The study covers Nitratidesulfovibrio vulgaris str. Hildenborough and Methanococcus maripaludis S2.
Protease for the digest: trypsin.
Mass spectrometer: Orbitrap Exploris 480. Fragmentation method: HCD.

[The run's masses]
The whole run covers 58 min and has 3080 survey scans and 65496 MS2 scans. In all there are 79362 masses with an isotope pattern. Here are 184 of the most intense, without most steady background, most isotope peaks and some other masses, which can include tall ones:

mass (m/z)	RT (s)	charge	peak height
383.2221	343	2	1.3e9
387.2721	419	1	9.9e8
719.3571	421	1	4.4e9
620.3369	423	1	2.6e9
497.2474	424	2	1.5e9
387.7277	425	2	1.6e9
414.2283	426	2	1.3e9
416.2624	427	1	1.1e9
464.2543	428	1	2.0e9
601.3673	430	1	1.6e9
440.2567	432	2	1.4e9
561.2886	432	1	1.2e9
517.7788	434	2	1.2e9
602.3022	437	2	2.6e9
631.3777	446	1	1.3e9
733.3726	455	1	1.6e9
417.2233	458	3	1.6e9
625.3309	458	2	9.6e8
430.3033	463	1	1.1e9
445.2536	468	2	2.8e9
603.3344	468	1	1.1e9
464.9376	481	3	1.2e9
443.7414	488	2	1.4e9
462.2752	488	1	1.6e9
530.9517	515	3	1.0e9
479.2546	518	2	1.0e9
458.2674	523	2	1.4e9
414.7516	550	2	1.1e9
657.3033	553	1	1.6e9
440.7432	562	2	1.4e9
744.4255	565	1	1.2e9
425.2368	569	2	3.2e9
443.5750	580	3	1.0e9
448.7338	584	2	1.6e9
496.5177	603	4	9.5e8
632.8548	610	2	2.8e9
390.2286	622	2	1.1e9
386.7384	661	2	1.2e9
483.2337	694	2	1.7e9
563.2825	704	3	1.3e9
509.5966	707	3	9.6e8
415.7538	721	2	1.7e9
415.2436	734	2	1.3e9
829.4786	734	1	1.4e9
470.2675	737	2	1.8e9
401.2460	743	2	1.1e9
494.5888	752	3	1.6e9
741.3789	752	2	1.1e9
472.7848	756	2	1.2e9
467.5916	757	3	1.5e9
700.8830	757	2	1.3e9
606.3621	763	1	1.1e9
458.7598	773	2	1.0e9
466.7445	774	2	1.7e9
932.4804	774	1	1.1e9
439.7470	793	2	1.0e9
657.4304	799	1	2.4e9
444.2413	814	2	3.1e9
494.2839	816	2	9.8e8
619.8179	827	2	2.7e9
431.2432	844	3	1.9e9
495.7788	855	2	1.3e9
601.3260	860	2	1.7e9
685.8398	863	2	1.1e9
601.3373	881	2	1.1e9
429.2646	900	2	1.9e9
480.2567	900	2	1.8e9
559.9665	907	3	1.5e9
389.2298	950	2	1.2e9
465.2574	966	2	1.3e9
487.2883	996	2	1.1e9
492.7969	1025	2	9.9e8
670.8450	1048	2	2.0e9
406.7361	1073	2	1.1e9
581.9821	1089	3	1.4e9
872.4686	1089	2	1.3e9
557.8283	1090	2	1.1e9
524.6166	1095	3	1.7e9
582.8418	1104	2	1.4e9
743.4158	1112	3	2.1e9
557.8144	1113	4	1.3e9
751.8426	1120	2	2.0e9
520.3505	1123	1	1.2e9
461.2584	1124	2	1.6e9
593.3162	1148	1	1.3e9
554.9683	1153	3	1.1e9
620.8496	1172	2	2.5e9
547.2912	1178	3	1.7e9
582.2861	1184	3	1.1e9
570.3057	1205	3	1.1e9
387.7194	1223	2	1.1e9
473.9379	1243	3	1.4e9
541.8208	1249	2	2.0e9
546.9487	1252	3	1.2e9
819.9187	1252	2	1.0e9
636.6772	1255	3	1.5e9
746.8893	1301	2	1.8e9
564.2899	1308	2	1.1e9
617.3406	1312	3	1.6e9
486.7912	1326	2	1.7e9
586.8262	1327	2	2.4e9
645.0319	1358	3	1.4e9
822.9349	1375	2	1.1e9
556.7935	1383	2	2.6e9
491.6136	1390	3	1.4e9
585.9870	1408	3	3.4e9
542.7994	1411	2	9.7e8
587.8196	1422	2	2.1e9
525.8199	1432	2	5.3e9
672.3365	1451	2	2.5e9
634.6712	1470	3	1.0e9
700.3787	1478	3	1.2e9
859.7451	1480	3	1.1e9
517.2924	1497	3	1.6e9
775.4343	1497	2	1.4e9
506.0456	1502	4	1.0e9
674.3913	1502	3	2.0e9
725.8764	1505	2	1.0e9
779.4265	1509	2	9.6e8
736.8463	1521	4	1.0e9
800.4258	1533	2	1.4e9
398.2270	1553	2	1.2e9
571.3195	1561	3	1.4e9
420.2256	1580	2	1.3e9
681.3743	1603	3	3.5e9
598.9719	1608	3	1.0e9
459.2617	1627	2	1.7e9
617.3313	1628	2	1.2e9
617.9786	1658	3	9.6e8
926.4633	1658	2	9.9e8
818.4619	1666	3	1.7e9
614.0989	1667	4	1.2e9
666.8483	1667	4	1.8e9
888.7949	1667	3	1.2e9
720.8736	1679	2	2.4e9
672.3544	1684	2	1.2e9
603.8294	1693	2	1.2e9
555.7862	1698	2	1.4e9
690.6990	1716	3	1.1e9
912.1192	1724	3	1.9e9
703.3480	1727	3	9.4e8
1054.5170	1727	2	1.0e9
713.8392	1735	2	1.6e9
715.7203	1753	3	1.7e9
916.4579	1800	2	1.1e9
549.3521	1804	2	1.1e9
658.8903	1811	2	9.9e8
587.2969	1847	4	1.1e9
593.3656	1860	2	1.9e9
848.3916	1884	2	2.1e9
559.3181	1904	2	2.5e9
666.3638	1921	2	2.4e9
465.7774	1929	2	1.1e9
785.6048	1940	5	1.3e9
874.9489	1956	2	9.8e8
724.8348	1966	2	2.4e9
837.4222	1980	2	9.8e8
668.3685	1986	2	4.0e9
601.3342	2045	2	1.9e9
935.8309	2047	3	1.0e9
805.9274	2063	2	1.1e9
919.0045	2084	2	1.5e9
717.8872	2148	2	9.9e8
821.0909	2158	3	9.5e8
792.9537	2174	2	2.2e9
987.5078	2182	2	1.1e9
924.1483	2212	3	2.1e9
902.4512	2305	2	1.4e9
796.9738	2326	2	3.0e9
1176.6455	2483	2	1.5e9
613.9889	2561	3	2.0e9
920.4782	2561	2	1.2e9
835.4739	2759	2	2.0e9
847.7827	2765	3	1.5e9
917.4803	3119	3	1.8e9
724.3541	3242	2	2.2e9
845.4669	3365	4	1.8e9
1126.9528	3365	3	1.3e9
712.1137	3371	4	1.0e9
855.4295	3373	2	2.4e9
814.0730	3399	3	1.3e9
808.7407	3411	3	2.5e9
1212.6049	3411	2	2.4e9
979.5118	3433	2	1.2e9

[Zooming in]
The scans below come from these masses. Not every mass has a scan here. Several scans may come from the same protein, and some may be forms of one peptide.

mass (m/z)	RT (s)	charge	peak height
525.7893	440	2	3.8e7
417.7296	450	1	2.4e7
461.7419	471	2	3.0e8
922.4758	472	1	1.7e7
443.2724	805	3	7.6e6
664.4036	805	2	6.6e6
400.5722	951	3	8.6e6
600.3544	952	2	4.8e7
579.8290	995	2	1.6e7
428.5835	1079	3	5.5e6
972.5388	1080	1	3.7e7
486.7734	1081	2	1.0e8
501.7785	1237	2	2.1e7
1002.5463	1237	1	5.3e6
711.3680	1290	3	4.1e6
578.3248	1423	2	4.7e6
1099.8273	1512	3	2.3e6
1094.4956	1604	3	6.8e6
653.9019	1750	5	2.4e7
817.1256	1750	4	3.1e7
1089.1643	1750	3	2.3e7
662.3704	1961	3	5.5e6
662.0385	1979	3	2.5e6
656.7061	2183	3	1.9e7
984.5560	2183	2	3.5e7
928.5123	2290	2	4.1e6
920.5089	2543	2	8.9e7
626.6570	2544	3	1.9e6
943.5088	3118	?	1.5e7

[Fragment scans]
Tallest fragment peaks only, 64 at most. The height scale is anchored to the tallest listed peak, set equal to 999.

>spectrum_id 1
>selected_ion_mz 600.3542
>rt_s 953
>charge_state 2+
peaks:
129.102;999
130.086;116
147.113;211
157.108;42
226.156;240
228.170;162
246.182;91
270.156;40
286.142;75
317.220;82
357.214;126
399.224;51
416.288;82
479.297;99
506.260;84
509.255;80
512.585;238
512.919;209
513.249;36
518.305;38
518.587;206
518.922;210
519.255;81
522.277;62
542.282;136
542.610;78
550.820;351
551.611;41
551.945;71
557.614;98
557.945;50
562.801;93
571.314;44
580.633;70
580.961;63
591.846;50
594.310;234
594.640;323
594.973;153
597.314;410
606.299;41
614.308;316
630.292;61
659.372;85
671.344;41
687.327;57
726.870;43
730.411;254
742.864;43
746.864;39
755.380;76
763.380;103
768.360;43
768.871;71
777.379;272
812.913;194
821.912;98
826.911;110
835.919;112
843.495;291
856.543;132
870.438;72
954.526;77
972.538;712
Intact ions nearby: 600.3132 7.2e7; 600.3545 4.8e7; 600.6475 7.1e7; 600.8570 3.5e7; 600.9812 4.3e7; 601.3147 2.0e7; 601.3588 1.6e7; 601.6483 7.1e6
What each peak is: {"129.102": "y1-H2O", "972.538": "y9", "550.820": "y10²⁺", "843.495": "y8", "730.411": "y7", "147.113": "y1", "228.170": "b2", "357.214": "b3", "130.086": "y1-NH3", "659.372": "y6", "317.220": "y3", "416.288": "y4", "954.526": "y9-H2O", "286.142": "internal EVG", "399.224": "internal EVGL", "591.846": "parent-NH3²⁺"}
Sequences that fit:
1. VKEIANEVGLK (confidence 0.99)
From: Phosphoenolpyruvate synthase (ppsA, Q6LY97)

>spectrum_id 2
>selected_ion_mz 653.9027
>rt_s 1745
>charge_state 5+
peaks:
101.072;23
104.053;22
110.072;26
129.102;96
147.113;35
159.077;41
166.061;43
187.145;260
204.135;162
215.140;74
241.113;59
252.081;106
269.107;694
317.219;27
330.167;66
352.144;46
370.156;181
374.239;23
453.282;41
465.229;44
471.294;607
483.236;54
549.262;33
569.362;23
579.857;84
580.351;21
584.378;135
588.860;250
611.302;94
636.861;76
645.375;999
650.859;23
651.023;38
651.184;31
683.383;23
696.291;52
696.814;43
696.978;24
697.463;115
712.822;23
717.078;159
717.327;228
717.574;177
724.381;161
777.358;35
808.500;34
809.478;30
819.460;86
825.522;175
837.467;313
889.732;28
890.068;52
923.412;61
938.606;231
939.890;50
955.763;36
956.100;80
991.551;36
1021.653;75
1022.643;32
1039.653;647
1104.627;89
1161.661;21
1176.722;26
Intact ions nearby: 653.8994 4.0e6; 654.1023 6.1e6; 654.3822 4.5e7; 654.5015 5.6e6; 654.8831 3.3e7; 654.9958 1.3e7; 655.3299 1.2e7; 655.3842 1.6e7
What each peak is: {"187.145": "a2", "956.100": "y25³⁺ M+1", "215.140": "b2", "330.167": "b3", "923.412": "y24³⁺", "890.068": "y23³⁺ M+1", "939.890": "y16²⁺", "955.763": "y25³⁺", "777.358": "y6", "549.262": "y4", "889.732": "y23³⁺", "110.072": "immonium H", "104.053": "immonium M"}
Sequences that fit:
1. TLDAPTDEFVGLKGGEDEPHEHNPMMGWR (confidence 0.90)
From: Phosphoenolpyruvate synthase (ppsA, Q6LY97)
Probable co-eluting peptide: MHTLQLLPGIGK, charge 2, m/z 654.38; its peaks: y1 147.113, y2 204.135, b2 269.107, y3 317.219, b3 370.156, y4 374.239, y5 471.294, y6 584.378, b5 611.302, y7 697.463, b6 724.381, y8 825.522, b7 837.467, y9 938.606, y10 1039.653, b10 1104.627, y11 1176.722

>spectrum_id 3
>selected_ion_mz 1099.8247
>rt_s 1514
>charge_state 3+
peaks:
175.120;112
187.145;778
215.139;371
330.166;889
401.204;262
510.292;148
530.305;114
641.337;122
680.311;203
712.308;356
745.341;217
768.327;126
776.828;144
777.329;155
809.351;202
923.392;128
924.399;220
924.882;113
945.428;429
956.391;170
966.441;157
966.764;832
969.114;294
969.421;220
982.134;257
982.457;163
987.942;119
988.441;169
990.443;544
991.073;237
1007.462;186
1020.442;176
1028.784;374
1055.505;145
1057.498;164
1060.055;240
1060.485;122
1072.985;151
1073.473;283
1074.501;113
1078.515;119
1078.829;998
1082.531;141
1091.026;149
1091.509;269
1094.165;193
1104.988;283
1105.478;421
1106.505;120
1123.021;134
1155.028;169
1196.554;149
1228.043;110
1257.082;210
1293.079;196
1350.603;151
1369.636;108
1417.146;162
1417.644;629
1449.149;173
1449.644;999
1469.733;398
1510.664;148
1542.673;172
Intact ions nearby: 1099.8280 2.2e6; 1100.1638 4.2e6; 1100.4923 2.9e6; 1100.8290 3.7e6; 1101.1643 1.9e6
Against scan 2, this peptide measures about 31.98 Da heavier. Recurring here: scan 2's b2 and b3. Moved by the same mass: scan 2's y6 to 809.351.
What each peak is: {"330.166": "b3", "187.145": "a2", "990.443": "b9", "215.139": "b2", "712.308": "y11²⁺", "1104.988": "y19²⁺", "401.204": "b4", "680.311": "y11-CH4SO²⁺", "809.351": "y6", "1094.165": "parent-NH3³⁺", "1449.149": "y25²⁺", "1417.146": "y25-CH4SO²⁺", "777.329": "y12²⁺ M+1", "1072.985": "y19-CH4SO²⁺", "776.828": "y12²⁺", "923.392": "y7", "175.120": "y1", "1228.043": "y21²⁺"}
Sequences that fit:
1. TLDAPTDEFVGLKGGEDEPHEHNPM(ox)M(ox)GWR (confidence 0.90)
From: Phosphoenolpyruvate synthase (ppsA, Q6LY97)

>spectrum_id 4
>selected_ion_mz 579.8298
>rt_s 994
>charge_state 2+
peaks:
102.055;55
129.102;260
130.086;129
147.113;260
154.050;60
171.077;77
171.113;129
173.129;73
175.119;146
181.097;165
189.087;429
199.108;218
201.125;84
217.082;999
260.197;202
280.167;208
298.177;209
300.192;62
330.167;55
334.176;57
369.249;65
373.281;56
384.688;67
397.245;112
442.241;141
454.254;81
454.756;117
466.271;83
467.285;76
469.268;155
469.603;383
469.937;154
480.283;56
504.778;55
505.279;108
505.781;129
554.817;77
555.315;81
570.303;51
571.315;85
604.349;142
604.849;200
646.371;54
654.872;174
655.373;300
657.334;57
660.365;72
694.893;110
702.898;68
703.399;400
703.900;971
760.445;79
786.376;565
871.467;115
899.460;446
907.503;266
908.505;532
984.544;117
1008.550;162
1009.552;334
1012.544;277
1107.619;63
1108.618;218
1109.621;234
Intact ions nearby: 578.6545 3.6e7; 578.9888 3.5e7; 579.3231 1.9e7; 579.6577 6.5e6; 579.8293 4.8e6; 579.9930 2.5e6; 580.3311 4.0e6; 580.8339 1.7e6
What each peak is: {"786.376": "b7", "899.460": "b8", "1012.544": "b9", "129.102": "y1-H2O", "147.113": "y1", "260.197": "y2", "442.241": "b4", "130.086": "y1-NH3", "984.544": "y9-H2O", "871.467": "a8", "571.315": "parent-NH3²⁺", "384.688": "b7-H2O²⁺", "657.334": "b6", "373.281": "y3", "102.055": "immonium E", "570.303": "b5"}
Sequences that fit:
1. RGLDQSEILK (confidence 0.99)
From: Phosphoenolpyruvate synthase (ppsA, Q6LY97)
Probable co-eluting peptide: SEIPTVVTPTKDYKR, charge 3, m/z 578.65; its peaks: y1 175.119, b2 217.082, b3 330.167, y7 907.503, y8 1008.550, y9 1107.619

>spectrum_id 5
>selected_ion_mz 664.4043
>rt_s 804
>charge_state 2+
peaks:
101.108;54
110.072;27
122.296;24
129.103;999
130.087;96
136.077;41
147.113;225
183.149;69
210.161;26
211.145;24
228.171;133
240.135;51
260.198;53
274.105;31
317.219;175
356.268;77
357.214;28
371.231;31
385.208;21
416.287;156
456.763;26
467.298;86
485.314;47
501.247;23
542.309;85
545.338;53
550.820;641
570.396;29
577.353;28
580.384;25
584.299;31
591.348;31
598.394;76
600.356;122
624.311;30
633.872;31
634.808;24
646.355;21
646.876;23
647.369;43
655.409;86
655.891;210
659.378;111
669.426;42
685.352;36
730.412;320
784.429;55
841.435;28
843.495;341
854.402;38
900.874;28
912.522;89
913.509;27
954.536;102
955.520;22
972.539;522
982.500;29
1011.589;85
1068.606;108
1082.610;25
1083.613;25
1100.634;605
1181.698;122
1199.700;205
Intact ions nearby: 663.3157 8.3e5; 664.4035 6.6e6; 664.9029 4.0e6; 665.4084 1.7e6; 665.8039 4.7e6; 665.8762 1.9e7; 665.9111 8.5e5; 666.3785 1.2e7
Against scan 1, this peptide measures about 128.10 Da heavier. Shared peaks include that scan's y1, y3, y4, y6, y7, y8, y9 and y10²⁺. Shifted by that mass: scan 1's b2 to 356.268 (b3 here), b3 to 485.314 (b4 here).
What each peak is: {"129.103": "y1-H2O", "550.820": "y10²⁺", "1100.634": "y10", "972.539": "y9", "843.495": "y8", "730.412": "y7", "147.113": "y1", "655.891": "parent-NH3²⁺", "1199.700": "y11", "317.219": "y3", "416.287": "y4", "228.171": "b2", "1181.698": "b11", "600.356": "y11²⁺", "659.378": "y6", "1068.606": "b10", "954.536": "y9-H2O", "130.087": "y1-NH3", "912.522": "b8", "467.298": "b4-H2O", "542.309": "y10-NH3²⁺", "1011.589": "b9", "356.268": "b3", "598.394": "b5", "101.108": "a1", "260.198": "y2", "485.314": "b4", "669.426": "b6", "371.231": "internal KEI", "591.348": "b11²⁺", "570.396": "a5", "357.214": "internal VKE", "456.763": "b8²⁺", "210.161": "b2-H2O", "1083.613": "y10-NH3", "580.384": "b5-H2O", "211.145": "b2-NH3", "955.520": "y9-NH3"}
Sequences that fit:
1. KVKEIANEVGLK (confidence 0.99)
From: Phosphoenolpyruvate synthase (ppsA, Q6LY97)

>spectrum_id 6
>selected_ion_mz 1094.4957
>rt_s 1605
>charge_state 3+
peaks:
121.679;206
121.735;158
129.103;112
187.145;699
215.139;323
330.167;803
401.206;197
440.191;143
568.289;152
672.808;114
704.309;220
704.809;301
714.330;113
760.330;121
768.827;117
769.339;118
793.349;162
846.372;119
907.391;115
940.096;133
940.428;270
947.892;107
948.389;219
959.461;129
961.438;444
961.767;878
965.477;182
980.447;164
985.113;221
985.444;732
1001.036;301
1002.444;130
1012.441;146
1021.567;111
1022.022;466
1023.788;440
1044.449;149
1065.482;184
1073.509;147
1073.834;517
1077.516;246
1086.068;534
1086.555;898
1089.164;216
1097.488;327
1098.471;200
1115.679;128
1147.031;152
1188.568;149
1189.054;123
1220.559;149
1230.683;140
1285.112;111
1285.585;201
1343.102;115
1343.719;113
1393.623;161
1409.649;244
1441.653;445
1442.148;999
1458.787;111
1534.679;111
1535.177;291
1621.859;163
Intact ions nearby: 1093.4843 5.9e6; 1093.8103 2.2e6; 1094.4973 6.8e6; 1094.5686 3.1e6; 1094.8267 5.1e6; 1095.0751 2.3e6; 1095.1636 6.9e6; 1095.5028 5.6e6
What each peak is: {"330.167": "b3", "187.145": "a2", "215.139": "b2", "704.809": "y11²⁺ M+1", "704.309": "y11²⁺", "948.389": "y16²⁺ M+1", "401.206": "b4", "980.447": "y8-CH4SO", "793.349": "y6", "1044.449": "y8", "768.827": "y12²⁺", "907.391": "y7", "714.330": "b7", "947.892": "y16²⁺"}
Sequences that fit:
1. TLDAPTDEFVGLKGGEDEPHEHNPM(ox)MGWR (confidence 0.45)
2. TLDAPTDEFVGLKGGEDEPHEHNPMM(ox)GWR (confidence 0.45)
From: Phosphoenolpyruvate synthase (ppsA, Q6LY97)

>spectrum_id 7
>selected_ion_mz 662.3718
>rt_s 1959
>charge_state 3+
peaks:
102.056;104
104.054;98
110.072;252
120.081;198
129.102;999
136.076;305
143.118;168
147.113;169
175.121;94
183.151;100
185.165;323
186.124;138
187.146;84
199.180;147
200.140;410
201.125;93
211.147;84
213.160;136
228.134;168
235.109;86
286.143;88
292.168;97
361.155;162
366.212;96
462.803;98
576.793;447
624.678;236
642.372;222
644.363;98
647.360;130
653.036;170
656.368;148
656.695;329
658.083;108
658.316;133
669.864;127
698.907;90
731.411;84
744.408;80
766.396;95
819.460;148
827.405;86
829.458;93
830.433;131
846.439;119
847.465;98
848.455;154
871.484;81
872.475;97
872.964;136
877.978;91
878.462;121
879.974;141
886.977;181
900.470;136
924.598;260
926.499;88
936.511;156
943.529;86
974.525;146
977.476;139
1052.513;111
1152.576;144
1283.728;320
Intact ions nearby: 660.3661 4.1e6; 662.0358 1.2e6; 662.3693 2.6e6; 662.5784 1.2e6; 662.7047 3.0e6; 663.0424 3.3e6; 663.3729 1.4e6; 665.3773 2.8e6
What each peak is: {"129.102": "y1-H2O", "200.140": "a2", "1283.728": "y11", "642.372": "y11²⁺", "147.113": "y1", "228.134": "b2", "656.368": "parent-NH3³⁺", "974.525": "y8", "102.056": "immonium E", "104.054": "immonium M", "698.907": "y12²⁺"}
Sequences that fit:
1. NINVM(ox)IPLVTNVDEIRK via the M+1 peak (confidence 0.70)
2. LISPSIEREIRNSLTEK (confidence 0.05)
From: Phosphoenolpyruvate synthase (ppsA, Q6LY97), if the peptide is right

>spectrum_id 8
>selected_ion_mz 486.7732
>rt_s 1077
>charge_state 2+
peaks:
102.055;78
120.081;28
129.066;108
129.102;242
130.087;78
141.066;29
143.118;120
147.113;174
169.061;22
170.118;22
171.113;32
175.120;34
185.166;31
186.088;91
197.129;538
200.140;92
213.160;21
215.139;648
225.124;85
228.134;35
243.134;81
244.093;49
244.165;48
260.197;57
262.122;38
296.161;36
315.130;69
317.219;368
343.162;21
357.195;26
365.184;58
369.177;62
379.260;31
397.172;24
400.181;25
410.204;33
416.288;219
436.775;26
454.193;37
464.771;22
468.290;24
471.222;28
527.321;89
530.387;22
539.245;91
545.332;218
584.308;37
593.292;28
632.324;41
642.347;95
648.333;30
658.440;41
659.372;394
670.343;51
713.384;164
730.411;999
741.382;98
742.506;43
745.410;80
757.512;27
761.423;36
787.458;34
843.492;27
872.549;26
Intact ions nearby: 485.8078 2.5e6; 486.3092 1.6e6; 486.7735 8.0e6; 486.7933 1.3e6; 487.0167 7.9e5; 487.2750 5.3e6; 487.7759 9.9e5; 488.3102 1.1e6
Against scan 1, this peptide measures about 227.16 Da lighter. The peaks in common include scan 1's y1, y3, y4, y6, y7 and y8.
What each peak is: {"730.411": "y7", "215.139": "a2", "659.372": "y6", "317.219": "y3", "129.102": "y1-H2O", "416.288": "y4", "545.332": "y5", "147.113": "y1", "713.384": "y7-NH3", "143.118": "internal GL-CO", "642.347": "y6-NH3", "186.088": "internal AN", "539.245": "b5-H2O", "527.321": "y5-H2O", "225.124": "b2-H2O", "243.134": "b2", "102.055": "a1", "130.087": "y1-NH3", "315.130": "internal ANE", "260.197": "y2", "244.093": "internal NE", "296.161": "b3-H2O", "410.204": "b4-H2O", "171.113": "internal GL", "843.492": "y8", "357.195": "y7-NH3²⁺", "400.181": "internal NEVG", "343.162": "internal NEV"}
Sequences that fit:
1. EIANEVGLK (confidence 0.99)
From: Phosphoenolpyruvate synthase (ppsA, Q6LY97)

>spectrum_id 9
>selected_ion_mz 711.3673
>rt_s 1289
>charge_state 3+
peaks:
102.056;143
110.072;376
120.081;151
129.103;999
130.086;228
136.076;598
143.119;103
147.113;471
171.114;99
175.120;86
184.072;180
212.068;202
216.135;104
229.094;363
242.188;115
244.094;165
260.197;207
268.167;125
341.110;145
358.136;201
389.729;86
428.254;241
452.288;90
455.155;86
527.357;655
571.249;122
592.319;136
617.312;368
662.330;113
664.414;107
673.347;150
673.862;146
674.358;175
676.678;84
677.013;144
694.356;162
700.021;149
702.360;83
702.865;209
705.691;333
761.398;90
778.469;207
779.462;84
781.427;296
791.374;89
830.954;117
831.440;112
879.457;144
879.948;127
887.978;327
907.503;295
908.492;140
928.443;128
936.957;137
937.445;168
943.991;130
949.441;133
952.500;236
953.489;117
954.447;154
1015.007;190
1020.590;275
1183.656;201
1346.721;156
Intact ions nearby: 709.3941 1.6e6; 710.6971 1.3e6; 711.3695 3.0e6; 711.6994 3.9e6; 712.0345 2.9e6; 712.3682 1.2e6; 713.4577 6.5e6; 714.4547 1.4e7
What each peak is: {"129.103": "y1-H2O", "527.357": "y5", "136.076": "immonium Y", "147.113": "y1", "110.072": "immonium H", "229.094": "b2", "705.691": "parent-NH3³⁺", "887.978": "y15²⁺", "781.427": "y13²⁺", "907.503": "y8", "1020.590": "y9", "952.500": "y16²⁺", "130.086": "y1-NH3", "260.197": "y2", "778.469": "y7", "212.068": "b2-NH3", "358.136": "b3", "1183.656": "y10", "674.358": "y11²⁺ M+1", "244.094": "internal NE", "1346.721": "y11", "673.347": "y17³⁺", "673.862": "y11²⁺", "341.110": "b3-NH3", "879.457": "y15-NH3²⁺", "102.056": "immonium E", "936.957": "b16²⁺", "592.319": "y10²⁺", "949.441": "b8", "943.991": "y16-NH3²⁺", "928.443": "b16-NH3²⁺", "268.167": "internal PAV", "571.249": "b5", "830.954": "y14²⁺", "242.188": "y2-H2O", "664.414": "y6", "216.135": "internal SK", "143.119": "internal AV-CO", "171.114": "internal AV", "455.155": "b4-NH3", "389.729": "y7²⁺"}
Sequences that fit:
1. NNENVSKYYLENHPAVLK (confidence 0.99)
From: Phosphoenolpyruvate synthase (ppsA, Q6LY97)

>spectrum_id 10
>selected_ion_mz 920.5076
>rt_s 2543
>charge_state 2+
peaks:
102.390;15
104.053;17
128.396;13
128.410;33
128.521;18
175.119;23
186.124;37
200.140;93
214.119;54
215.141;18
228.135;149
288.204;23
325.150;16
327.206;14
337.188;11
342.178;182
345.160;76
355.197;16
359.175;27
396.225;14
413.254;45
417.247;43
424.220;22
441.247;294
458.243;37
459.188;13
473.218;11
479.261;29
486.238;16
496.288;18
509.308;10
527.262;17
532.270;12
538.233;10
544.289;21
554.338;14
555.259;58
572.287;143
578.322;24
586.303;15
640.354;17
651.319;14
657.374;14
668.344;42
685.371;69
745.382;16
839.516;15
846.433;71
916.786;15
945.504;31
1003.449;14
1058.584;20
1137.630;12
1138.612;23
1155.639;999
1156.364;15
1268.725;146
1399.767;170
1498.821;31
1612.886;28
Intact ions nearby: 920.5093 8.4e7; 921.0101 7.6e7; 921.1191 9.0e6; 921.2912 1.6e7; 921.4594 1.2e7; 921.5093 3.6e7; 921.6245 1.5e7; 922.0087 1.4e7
What each peak is: {"1155.639": "y10", "441.247": "b4", "342.178": "b3", "1399.767": "y12", "228.135": "b2", "1268.725": "y11", "572.287": "b5", "200.140": "a2", "345.160": "internal NVM", "846.433": "y7", "685.371": "b6", "555.259": "b5-NH3", "214.119": "internal NV", "413.254": "a4", "417.247": "y3", "668.344": "b6-NH3", "186.124": "internal NV-CO", "458.243": "internal INVM", "945.504": "y8", "1498.821": "y13", "1612.886": "y14", "578.322": "y10²⁺", "1138.612": "y10-NH3", "288.204": "y2", "175.119": "y1", "424.220": "b4-NH3", "544.289": "a5", "1058.584": "y9", "104.053": "immonium M", "325.150": "b3-NH3", "745.382": "y6", "327.206": "internal INV", "657.374": "a6", "532.270": "y4", "1137.630": "y10-H2O"}
Sequences that fit:
1. NINVMIPLVTNVDEIR (confidence 0.99)
From: Phosphoenolpyruvate synthase (ppsA, Q6LY97)

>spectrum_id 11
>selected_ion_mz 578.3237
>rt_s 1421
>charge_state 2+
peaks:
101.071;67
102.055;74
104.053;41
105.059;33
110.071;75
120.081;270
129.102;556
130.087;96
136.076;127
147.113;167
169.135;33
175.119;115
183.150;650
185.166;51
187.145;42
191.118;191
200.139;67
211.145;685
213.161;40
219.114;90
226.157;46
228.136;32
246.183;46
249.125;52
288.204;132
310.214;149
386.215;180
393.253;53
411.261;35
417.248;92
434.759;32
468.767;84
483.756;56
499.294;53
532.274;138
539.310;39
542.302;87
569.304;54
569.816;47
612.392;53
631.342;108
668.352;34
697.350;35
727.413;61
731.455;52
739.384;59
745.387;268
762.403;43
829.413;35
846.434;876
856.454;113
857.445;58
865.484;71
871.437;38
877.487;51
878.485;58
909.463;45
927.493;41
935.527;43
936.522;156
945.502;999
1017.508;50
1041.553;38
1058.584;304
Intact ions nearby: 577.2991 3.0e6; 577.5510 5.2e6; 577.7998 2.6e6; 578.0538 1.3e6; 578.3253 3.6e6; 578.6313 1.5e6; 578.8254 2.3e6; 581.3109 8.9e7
Compared with scan 10, this peptide measures about 684.37 Da lighter. Shared peaks include scan 10's y1, y2, y3, y4, y6, y7, y8 and y9.
What each peak is: {"945.502": "y8", "846.434": "y7", "211.145": "b2", "183.150": "a2", "1058.584": "y9", "745.387": "y6", "310.214": "b3", "532.274": "y4", "288.204": "y2", "175.119": "y1", "631.342": "y5", "417.248": "y3", "102.055": "immonium E", "393.253": "b4-H2O", "185.166": "internal LV-CO", "569.816": "parent-NH3²⁺", "927.493": "y8-H2O", "213.161": "internal LV", "1041.553": "y9-NH3", "411.261": "b4", "829.413": "y7-NH3"}
Sequences that fit:
1. PLVTNVDEIR (confidence 0.99)
From: Phosphoenolpyruvate synthase (ppsA, Q6LY97)

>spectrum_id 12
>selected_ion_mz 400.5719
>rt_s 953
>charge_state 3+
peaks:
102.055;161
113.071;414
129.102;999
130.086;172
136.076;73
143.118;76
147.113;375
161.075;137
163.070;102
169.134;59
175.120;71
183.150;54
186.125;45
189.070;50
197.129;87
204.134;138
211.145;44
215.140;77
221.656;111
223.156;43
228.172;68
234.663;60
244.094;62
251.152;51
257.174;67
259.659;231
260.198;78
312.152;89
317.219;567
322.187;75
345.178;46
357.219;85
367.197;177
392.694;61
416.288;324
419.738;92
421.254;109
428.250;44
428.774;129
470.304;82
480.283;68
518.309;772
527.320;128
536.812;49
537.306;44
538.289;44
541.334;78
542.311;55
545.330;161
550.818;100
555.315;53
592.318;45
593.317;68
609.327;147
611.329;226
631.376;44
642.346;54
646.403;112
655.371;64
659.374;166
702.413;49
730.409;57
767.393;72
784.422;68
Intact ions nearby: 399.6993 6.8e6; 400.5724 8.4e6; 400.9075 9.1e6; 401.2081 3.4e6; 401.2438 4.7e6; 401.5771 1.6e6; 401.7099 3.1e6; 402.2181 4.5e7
Same neutral mass as scan 1, at another charge and at about the same time. Recurring here: that scan's b2, b3, y1, y3, y4, y6, y7 and y10²⁺.
What each peak is: {"129.102": "y1-H2O", "317.219": "y3", "147.113": "y1", "416.288": "y4", "130.086": "y1-NH3", "659.374": "y6", "102.055": "immonium E", "545.330": "y5", "527.320": "y5-H2O", "550.818": "y10²⁺", "357.219": "b3", "470.304": "b4", "541.334": "b5", "260.198": "y2", "767.393": "b7-NH3", "228.172": "b2", "784.422": "b7", "655.371": "b6", "730.409": "y7", "542.311": "y10-NH3²⁺", "642.346": "y6-NH3", "211.145": "b2-NH3"}
Sequences that fit:
1. VKEIANEVGLK (confidence 0.99)
From: Phosphoenolpyruvate synthase (ppsA, Q6LY97)

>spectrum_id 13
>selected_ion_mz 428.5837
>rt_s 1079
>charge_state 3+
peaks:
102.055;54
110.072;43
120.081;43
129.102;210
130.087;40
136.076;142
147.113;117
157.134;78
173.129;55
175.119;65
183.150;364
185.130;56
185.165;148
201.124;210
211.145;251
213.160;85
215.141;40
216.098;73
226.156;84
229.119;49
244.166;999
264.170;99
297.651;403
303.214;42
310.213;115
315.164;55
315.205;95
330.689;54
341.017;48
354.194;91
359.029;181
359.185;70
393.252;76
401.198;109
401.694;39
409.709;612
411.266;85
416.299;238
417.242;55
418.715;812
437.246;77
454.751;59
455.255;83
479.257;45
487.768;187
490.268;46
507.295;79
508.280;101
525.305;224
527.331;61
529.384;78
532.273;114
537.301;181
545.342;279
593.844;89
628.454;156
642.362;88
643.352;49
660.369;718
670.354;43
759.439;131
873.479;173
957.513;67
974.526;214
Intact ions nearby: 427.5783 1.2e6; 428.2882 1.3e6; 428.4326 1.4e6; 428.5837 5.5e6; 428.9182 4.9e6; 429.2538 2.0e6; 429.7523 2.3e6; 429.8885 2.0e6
Against scan 11, this peptide measures about 128.10 Da heavier. Shared peaks include scan 11's b2 and b3. Moved by the same mass: that scan's y1 to 303.214 (y2 here), y2 to 416.299 (y3 here), y3 to 545.342 (y4 here), y4 to 660.369 (y5 here), y5 to 759.439 (y6 here).
What each peak is: {"660.369": "y5", "183.150": "a2", "545.342": "y4", "211.145": "b2", "416.299": "y3", "525.305": "b5", "974.526": "y8", "129.102": "y1-H2O", "201.124": "internal VT", "487.768": "y8²⁺", "537.301": "y9²⁺", "873.479": "y7", "185.165": "internal LV-CO", "759.439": "y6", "147.113": "y1", "310.213": "b3", "508.280": "b5-NH3", "264.170": "y4-H2O²⁺", "593.844": "y10²⁺", "642.362": "y5-H2O", "213.160": "internal LV", "507.295": "b5-H2O", "437.246": "y7²⁺", "393.252": "b4-H2O", "216.098": "internal TN", "527.331": "y4-H2O", "173.129": "internal VT-CO", "330.689": "y5²⁺", "102.055": "immonium E", "479.257": "y8-NH3²⁺", "303.214": "y2", "130.087": "y1-NH3"}
Sequences that fit:
1. PLVTNVDEIRK (confidence 0.99)
From: Phosphoenolpyruvate synthase (ppsA, Q6LY97)

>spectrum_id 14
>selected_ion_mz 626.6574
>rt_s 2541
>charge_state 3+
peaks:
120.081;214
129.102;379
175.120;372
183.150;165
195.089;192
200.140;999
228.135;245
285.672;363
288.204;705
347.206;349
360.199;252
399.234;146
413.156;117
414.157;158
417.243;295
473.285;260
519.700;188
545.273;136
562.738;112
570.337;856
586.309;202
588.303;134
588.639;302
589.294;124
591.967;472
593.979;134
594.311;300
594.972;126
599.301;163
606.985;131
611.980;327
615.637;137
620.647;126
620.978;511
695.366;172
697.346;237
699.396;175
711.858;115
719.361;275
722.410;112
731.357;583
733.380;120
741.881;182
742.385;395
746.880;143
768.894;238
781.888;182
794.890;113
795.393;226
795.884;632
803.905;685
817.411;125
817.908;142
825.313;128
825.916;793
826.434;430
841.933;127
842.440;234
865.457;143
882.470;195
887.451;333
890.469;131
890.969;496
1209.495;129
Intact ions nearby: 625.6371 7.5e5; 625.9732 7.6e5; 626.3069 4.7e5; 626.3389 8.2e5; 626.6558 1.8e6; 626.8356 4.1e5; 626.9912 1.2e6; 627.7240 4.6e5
What each peak is: {"200.140": "a2", "825.916": "y14²⁺", "288.204": "y2", "620.978": "parent-NH3³⁺", "175.120": "y1", "588.639": "y15³⁺", "417.243": "y3", "719.361": "y12²⁺", "228.135": "b2", "768.894": "y13²⁺", "399.234": "y3-H2O", "620.647": "parent-H2O³⁺"}
Sequences that fit:
1. NINVMIPLVTNVDEIR plus a calcium ion in place of two protons (+37.947 Da), site not determined (confidence 0.35)
From: Phosphoenolpyruvate synthase (ppsA, Q6LY97), if the peptide is right

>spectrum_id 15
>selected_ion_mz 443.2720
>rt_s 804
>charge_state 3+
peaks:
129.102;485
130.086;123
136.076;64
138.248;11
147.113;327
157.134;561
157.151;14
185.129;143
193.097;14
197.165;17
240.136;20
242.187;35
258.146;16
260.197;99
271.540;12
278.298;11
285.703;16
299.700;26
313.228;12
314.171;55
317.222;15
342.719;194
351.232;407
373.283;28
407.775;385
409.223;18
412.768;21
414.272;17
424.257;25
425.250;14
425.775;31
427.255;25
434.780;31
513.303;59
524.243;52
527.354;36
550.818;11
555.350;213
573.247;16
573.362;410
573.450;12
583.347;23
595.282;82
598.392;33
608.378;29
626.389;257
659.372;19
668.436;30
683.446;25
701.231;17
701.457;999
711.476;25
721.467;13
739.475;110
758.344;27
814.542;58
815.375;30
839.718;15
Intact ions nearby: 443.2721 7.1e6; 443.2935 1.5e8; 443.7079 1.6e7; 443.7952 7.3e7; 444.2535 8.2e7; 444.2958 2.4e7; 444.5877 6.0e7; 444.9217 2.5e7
Same neutral mass as scan 5, in a different charge state and at about the same time. Recurring here: scan 5's b5, y1, y2, y3, y6 and y10²⁺.
What each peak is: {"129.102": "y1-H2O", "147.113": "y1", "130.086": "y1-NH3", "260.197": "y2", "242.187": "y2-H2O", "598.392": "b5", "299.700": "b5²⁺", "659.372": "y6", "317.222": "y3", "550.818": "y10²⁺"}
Sequences that fit:
1. KVKEIANEVGLK (confidence 0.90)
From: Phosphoenolpyruvate synthase (ppsA, Q6LY97)
Probable co-eluting peptide: KALEIIAK, charge 2, m/z 443.29; its peaks: b5 555.350, y5 573.362, b6 668.436, b7 739.475

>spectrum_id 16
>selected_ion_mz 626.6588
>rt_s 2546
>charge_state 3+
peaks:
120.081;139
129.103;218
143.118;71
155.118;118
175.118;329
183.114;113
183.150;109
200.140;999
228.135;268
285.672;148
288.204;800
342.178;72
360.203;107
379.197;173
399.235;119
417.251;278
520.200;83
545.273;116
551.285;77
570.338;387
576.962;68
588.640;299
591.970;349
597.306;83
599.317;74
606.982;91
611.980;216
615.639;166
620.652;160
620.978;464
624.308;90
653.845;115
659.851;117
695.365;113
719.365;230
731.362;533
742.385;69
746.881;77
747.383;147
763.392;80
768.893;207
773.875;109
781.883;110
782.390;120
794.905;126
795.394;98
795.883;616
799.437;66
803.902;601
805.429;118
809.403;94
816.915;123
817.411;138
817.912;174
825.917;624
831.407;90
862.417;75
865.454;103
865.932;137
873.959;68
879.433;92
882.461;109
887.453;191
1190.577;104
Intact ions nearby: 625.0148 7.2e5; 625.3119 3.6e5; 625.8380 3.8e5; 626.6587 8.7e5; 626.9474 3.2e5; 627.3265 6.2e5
Compared with scan 10, this peptide measures about 37.95 Da heavier. The peaks in common include scan 10's b2, b3, y1, y2 and y3. Moved by the same mass, divided by the ion's charge: scan 10's y10²⁺ to 597.306.
What each peak is: {"200.140": "a2", "288.204": "y2", "825.917": "y14²⁺", "620.978": "parent-NH3³⁺", "175.118": "y1", "588.640": "y15³⁺", "417.251": "y3", "228.135": "b2", "719.365": "y12²⁺", "768.893": "y13²⁺", "817.912": "y14-NH3²⁺ M+1", "620.652": "parent-H2O³⁺", "817.411": "y14-NH3²⁺", "816.915": "y14-H2O²⁺", "399.235": "y3-H2O", "653.845": "y11²⁺", "882.461": "y15²⁺", "597.306": "y10²⁺", "342.178": "b3", "873.959": "y15-NH3²⁺"}
Sequences that fit:
1. NINVMIPLVTNVDEIR with a potassium ion in place of a proton (+37.956 Da) (unlocalised) (confidence 0.90)
From: Phosphoenolpyruvate synthase (ppsA, Q6LY97)

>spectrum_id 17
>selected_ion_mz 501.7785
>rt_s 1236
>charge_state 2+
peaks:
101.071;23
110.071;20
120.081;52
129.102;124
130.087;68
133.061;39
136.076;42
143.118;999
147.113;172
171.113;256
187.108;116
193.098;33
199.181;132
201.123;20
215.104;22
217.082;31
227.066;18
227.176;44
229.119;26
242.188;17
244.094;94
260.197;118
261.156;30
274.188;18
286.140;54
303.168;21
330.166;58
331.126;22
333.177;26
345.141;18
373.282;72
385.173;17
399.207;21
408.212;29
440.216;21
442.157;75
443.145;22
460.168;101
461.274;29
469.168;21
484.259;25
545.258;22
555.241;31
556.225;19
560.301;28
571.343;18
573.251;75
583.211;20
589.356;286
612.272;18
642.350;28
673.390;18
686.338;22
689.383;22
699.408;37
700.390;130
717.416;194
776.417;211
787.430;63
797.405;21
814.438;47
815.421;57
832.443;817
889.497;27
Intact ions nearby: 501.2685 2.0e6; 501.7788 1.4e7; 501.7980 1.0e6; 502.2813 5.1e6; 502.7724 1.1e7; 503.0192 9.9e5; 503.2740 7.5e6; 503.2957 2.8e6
Relative to scan 4, this peptide measures about 156.10 Da lighter. The peaks in common include scan 4's y1, y2 and y3. Shifted by that mass: scan 4's b4 to 286.140 (b3 here).
What each peak is: {"143.118": "a2", "832.443": "y7", "589.356": "y5", "171.113": "b2", "717.416": "y6", "147.113": "y1", "700.390": "y6-NH3", "129.102": "y1-H2O", "260.197": "y2", "460.168": "internal DQSE", "244.094": "internal DQ", "373.282": "y3", "130.087": "y1-NH3", "330.166": "internal SEI", "815.421": "y7-NH3", "286.140": "b3", "814.438": "y7-H2O", "699.408": "y6-H2O", "217.082": "internal SE", "408.212": "y7-NH3²⁺", "229.119": "internal LD", "101.071": "immonium Q", "331.126": "internal DQS", "201.123": "internal LD-CO", "345.141": "internal QSE", "571.343": "y5-H2O", "242.188": "y2-H2O"}
Sequences that fit:
1. GLDQSEILK (confidence 0.99)
From: Phosphoenolpyruvate synthase (ppsA, Q6LY97)
Probable co-eluting peptide: IISVESINK, charge 2, m/z 501.80; its peaks: b2 227.176, y2 261.156, y4 461.274, y6 689.383, y7 776.417, y8 889.497

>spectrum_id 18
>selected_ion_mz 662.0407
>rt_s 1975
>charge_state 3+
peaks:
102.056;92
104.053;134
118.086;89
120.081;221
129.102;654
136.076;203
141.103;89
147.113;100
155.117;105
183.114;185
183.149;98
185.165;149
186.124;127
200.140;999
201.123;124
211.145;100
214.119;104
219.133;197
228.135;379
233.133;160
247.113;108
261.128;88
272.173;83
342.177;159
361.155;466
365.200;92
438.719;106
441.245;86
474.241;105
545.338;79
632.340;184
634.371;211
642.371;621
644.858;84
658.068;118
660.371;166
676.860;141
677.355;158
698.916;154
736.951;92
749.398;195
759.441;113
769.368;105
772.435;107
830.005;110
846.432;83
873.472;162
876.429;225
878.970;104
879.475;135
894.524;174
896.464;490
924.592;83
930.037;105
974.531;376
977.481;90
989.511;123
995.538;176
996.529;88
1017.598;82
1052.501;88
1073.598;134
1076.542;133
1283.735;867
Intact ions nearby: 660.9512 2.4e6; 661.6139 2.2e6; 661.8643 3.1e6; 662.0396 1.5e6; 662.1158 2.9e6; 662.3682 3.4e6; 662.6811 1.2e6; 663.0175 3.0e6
Relative to scan 10, the neutral mass is about 144.10 Da heavier. Recurring here: scan 10's b2, b3 and b4.
What each peak is: {"200.140": "a2", "1283.735": "y11", "129.102": "y1-H2O", "642.371": "y11²⁺", "361.155": "internal NVM(ox)", "228.135": "b2", "974.531": "y8", "660.371": "y5", "873.472": "y7", "342.177": "b3", "698.916": "y12²⁺", "1073.598": "y9", "104.053": "immonium M", "759.441": "y6", "772.435": "y13²⁺", "474.241": "internal INVM(ox)", "147.113": "y1", "102.056": "immonium E", "441.245": "b4", "545.338": "y4"}
Sequences that fit:
1. NINVM(ox)IPLVTNVDEIRK (confidence 0.99)
From: Phosphoenolpyruvate synthase (ppsA, Q6LY97)

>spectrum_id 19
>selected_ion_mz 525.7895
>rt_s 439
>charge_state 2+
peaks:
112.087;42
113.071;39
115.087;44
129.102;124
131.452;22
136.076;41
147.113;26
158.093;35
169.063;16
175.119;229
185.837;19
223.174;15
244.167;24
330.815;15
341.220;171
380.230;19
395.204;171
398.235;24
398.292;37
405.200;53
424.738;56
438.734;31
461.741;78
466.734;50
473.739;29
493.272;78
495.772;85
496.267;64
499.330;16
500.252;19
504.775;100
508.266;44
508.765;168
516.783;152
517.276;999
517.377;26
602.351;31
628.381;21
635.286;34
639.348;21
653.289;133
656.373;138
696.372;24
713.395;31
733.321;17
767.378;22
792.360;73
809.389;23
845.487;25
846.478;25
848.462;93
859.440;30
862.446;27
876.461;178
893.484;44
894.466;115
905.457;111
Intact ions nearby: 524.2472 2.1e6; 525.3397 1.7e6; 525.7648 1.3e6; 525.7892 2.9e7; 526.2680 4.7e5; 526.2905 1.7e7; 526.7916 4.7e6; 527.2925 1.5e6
What each peak is: {"517.276": "parent-NH3²⁺", "175.119": "y1", "876.461": "b7", "395.204": "y3", "516.783": "parent-H2O²⁺", "656.373": "b5", "653.289": "y5", "905.457": "y7-NH3", "848.462": "a7", "461.741": "y7²⁺", "792.360": "y6-NH3", "405.200": "y6²⁺", "112.087": "immonium R-NH3", "136.076": "immonium Y", "398.292": "b3", "158.093": "y1-NH3", "635.286": "y5-H2O", "713.395": "b6", "438.734": "b7²⁺", "859.440": "b7-NH3", "696.372": "b6-NH3", "809.389": "y6", "639.348": "b5-NH3", "628.381": "a5"}
Sequences that fit:
1. KLREEGYR (confidence 0.99)
From: Phosphoenolpyruvate synthase (ppsA, Q6LY97)

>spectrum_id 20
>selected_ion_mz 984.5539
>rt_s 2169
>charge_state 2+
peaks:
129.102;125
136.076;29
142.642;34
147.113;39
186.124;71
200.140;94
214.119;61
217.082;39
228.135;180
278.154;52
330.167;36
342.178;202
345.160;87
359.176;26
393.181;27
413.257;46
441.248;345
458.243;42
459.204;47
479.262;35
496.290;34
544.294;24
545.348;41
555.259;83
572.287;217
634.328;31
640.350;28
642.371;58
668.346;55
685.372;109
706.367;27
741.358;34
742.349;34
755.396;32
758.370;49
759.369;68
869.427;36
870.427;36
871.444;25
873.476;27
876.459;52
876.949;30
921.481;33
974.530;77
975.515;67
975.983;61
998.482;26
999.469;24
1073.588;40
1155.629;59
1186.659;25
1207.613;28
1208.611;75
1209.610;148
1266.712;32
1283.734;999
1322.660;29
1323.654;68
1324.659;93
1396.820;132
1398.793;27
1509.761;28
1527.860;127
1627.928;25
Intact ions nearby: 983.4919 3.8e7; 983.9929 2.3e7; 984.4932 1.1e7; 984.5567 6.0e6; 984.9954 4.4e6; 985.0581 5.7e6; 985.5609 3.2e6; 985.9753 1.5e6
Against scan 18, this peptide measures about 16.01 Da lighter. The peaks in common include scan 18's b4, y1, y4, y7, y8, y9, y11 and y11²⁺.
What each peak is: {"1283.734": "y11", "441.248": "b4", "572.287": "b5", "342.178": "b3", "228.135": "b2", "1396.820": "y12", "1527.860": "y13", "129.102": "y1-H2O", "685.372": "b6", "200.140": "a2", "345.160": "internal NVM", "555.259": "b5-NH3", "974.530": "y8", "186.124": "internal NV-CO", "214.119": "internal NV", "642.371": "y11²⁺", "668.346": "b6-NH3", "458.243": "internal INVM", "545.348": "y4", "1073.588": "y9", "147.113": "y1", "1266.712": "y11-NH3", "873.476": "y7", "544.294": "a5"}
Sequences that fit:
1. NINVMIPLVTNVDEIRK (confidence 0.99)
From: Phosphoenolpyruvate synthase (ppsA, Q6LY97)
Probable co-eluting peptide: TDLEGKNPLEYALQDMK, charge 2, m/z 982.99; its peaks: b2 217.082, y2 278.154, b3 330.167, y3 393.181, y5 634.328, b7 758.370, y10 1207.613

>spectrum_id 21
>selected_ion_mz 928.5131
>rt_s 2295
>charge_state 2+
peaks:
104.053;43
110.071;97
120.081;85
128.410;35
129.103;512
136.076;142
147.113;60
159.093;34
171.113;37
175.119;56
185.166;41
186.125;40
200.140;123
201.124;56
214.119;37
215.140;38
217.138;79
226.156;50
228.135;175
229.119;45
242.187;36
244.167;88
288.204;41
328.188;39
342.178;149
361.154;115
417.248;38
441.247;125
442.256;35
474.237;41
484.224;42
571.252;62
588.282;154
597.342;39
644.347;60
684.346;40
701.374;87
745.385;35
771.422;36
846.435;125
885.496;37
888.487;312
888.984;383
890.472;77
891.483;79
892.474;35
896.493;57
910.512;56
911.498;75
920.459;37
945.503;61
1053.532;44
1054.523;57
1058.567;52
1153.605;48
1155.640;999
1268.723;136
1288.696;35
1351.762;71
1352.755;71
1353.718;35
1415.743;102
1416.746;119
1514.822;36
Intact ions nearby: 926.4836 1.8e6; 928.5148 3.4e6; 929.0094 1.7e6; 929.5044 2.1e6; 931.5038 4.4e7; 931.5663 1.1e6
Relative to scan 10, the neutral mass is about 16.01 Da heavier. Recurring here: that scan's y1, y2, y3, y6, y7, y8, y10 and y11. Shifted by that mass: that scan's b6 to 701.374, y13 to 1514.822.
What each peak is: {"1155.640": "y10", "228.135": "b2", "588.282": "b5", "342.178": "b3", "1268.723": "y11", "846.435": "y7", "441.247": "b4", "200.140": "a2", "361.154": "internal NVM(ox)", "701.374": "b6", "911.498": "b8", "1352.755": "y12-CH4SO M+1", "1351.762": "y12-CH4SO", "571.252": "b5-NH3", "945.503": "y8", "175.119": "y1", "201.124": "internal VT", "104.053": "immonium M", "474.237": "internal INVM(ox)", "288.204": "y2", "186.125": "internal NV-CO", "684.346": "b6-NH3", "417.248": "y3", "214.119": "internal NV", "1514.822": "y13", "745.385": "y6"}
Sequences that fit:
1. NINVM(ox)IPLVTNVDEIR (confidence 0.90)
From: Phosphoenolpyruvate synthase (ppsA, Q6LY97)

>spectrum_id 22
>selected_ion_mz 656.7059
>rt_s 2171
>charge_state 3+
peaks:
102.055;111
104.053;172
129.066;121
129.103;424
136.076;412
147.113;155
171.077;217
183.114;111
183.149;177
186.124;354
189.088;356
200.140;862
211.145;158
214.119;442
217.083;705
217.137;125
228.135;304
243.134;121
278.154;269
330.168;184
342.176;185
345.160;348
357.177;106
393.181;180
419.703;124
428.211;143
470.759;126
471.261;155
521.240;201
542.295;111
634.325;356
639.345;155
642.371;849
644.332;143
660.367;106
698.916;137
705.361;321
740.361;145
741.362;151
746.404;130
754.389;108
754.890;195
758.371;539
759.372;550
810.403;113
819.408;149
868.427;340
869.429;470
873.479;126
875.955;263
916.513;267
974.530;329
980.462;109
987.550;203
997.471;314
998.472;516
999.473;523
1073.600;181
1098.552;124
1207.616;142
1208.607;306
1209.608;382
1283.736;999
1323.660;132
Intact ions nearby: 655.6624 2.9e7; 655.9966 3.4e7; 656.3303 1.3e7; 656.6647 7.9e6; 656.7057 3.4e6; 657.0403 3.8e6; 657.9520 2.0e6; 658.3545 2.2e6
The same neutral mass as scan 20, in a different charge state and at about the same time. Shared peaks include scan 20's b2, b3, y1, y7, y8, y9, y11 and y11²⁺.
What each peak is: {"1283.736": "y11", "200.140": "a2", "642.371": "y11²⁺", "129.103": "y1-H2O", "345.160": "internal NVM", "974.530": "y8", "228.135": "b2", "342.176": "b3", "1073.600": "y9", "104.053": "immonium M", "147.113": "y1", "698.916": "y12²⁺", "873.479": "y7", "102.055": "immonium E", "660.367": "y5"}
Sequences that fit:
1. NINVMIPLVTNVDEIRK (confidence 0.99)
From: Phosphoenolpyruvate synthase (ppsA, Q6LY97)
Probable co-eluting peptide: TDLEGKNPLEYALQDMK, charge 3, m/z 655.66; its peaks: b2 217.083, y2 278.154, b3 330.168, y3 393.181, y4 521.240, y5 634.325, y6 705.361, b7 758.371, y7 868.427, y8 997.471

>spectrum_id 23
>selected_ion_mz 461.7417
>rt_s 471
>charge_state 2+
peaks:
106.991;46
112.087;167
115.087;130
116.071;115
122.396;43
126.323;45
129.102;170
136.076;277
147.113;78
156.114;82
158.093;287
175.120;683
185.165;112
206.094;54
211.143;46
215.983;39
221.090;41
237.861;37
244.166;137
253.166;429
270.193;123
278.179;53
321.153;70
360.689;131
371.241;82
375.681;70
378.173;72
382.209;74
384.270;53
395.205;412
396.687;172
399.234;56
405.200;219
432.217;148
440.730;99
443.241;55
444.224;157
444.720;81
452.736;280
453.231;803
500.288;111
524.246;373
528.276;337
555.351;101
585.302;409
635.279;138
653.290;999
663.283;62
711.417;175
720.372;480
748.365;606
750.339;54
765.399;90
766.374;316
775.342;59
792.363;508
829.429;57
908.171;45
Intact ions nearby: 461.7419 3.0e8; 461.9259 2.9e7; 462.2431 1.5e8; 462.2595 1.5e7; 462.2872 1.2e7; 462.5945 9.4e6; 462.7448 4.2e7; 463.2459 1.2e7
Relative to scan 19, this peptide measures about 128.10 Da lighter. The peaks in common include that scan's y1, y3, y5 and y6²⁺. Moved by the same mass: scan 19's b3 to 270.193 (b2 here), b5 to 528.276 (b4 here), b6 to 585.302 (b5 here), b7 to 748.365 (b6 here).
What each peak is: {"653.290": "y5", "453.231": "parent-NH3²⁺", "175.120": "y1", "748.365": "b6", "792.363": "y6-NH3", "720.372": "a6", "253.166": "b2-NH3", "395.205": "y3", "585.302": "b5", "524.246": "y4", "528.276": "b4", "158.093": "y1-NH3", "452.736": "parent-H2O²⁺", "136.076": "immonium Y", "405.200": "y6²⁺", "396.687": "y6-NH3²⁺", "112.087": "immonium R-NH3", "635.279": "y5-H2O", "270.193": "b2", "371.241": "a3", "382.209": "b3-NH3", "321.153": "y2-NH3", "399.234": "b3", "221.090": "internal GY"}
Sequences that fit:
1. LREEGYR (confidence 0.99)
From: Phosphoenolpyruvate synthase (ppsA, Q6LY97)

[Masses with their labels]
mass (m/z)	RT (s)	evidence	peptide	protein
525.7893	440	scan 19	KLREEGYR	ppsA
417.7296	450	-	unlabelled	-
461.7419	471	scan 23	LREEGYR	ppsA
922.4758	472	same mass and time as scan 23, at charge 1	LREEGYR	ppsA
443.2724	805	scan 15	KVKEIANEVGLK	ppsA
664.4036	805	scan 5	KVKEIANEVGLK	ppsA
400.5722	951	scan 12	VKEIANEVGLK	ppsA
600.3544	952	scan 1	VKEIANEVGLK	ppsA
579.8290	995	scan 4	RGLDQSEILK	ppsA
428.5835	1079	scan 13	PLVTNVDEIRK	ppsA
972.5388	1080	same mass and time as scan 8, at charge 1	EIANEVGLK	ppsA
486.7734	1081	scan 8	EIANEVGLK	ppsA
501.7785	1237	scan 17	GLDQSEILK	ppsA
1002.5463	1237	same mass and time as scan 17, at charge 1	GLDQSEILK	ppsA
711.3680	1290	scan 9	NNENVSKYYLENHPAVLK	ppsA
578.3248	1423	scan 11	PLVTNVDEIR	ppsA
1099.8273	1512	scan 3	TLDAPTDEFVGLKGGEDEPHEHNPM(ox)M(ox)GWR	ppsA
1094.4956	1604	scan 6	TLDAPTDEFVGLKGGEDEPHEHNPM(ox)MGWR (site uncertain)	ppsA
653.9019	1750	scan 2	TLDAPTDEFVGLKGGEDEPHEHNPMMGWR	ppsA
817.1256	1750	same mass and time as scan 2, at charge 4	TLDAPTDEFVGLKGGEDEPHEHNPMMGWR	ppsA
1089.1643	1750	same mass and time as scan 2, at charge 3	TLDAPTDEFVGLKGGEDEPHEHNPMMGWR	ppsA
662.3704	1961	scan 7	NINVM(ox)IPLVTNVDEIRK via the M+1 peak (uncertain)	ppsA, if the peptide is right
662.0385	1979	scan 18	NINVM(ox)IPLVTNVDEIRK	ppsA
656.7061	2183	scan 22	NINVMIPLVTNVDEIRK	ppsA
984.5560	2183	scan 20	NINVMIPLVTNVDEIRK	ppsA
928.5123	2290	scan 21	NINVM(ox)IPLVTNVDEIR	ppsA
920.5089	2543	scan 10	NINVMIPLVTNVDEIR	ppsA
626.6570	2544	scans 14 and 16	NINVMIPLVTNVDEIR, carrying a potassium ion in place of a proton (+37.956 Da) at an undetermined site	ppsA
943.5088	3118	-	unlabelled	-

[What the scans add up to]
- Scans 1, 2, 3, 4, 5, 6, 8, 9, 10, 11, 12, 13, 15, 16, 17, 18, 19, 20, 21, 22 and 23: 13 peptides of Phosphoenolpyruvate synthase (ppsA, Q6LY97). These scans cover residues 539-567, 571-580, 588-623 and 671-688 of its 758 residues. Scans 7 and 14 may belong here too.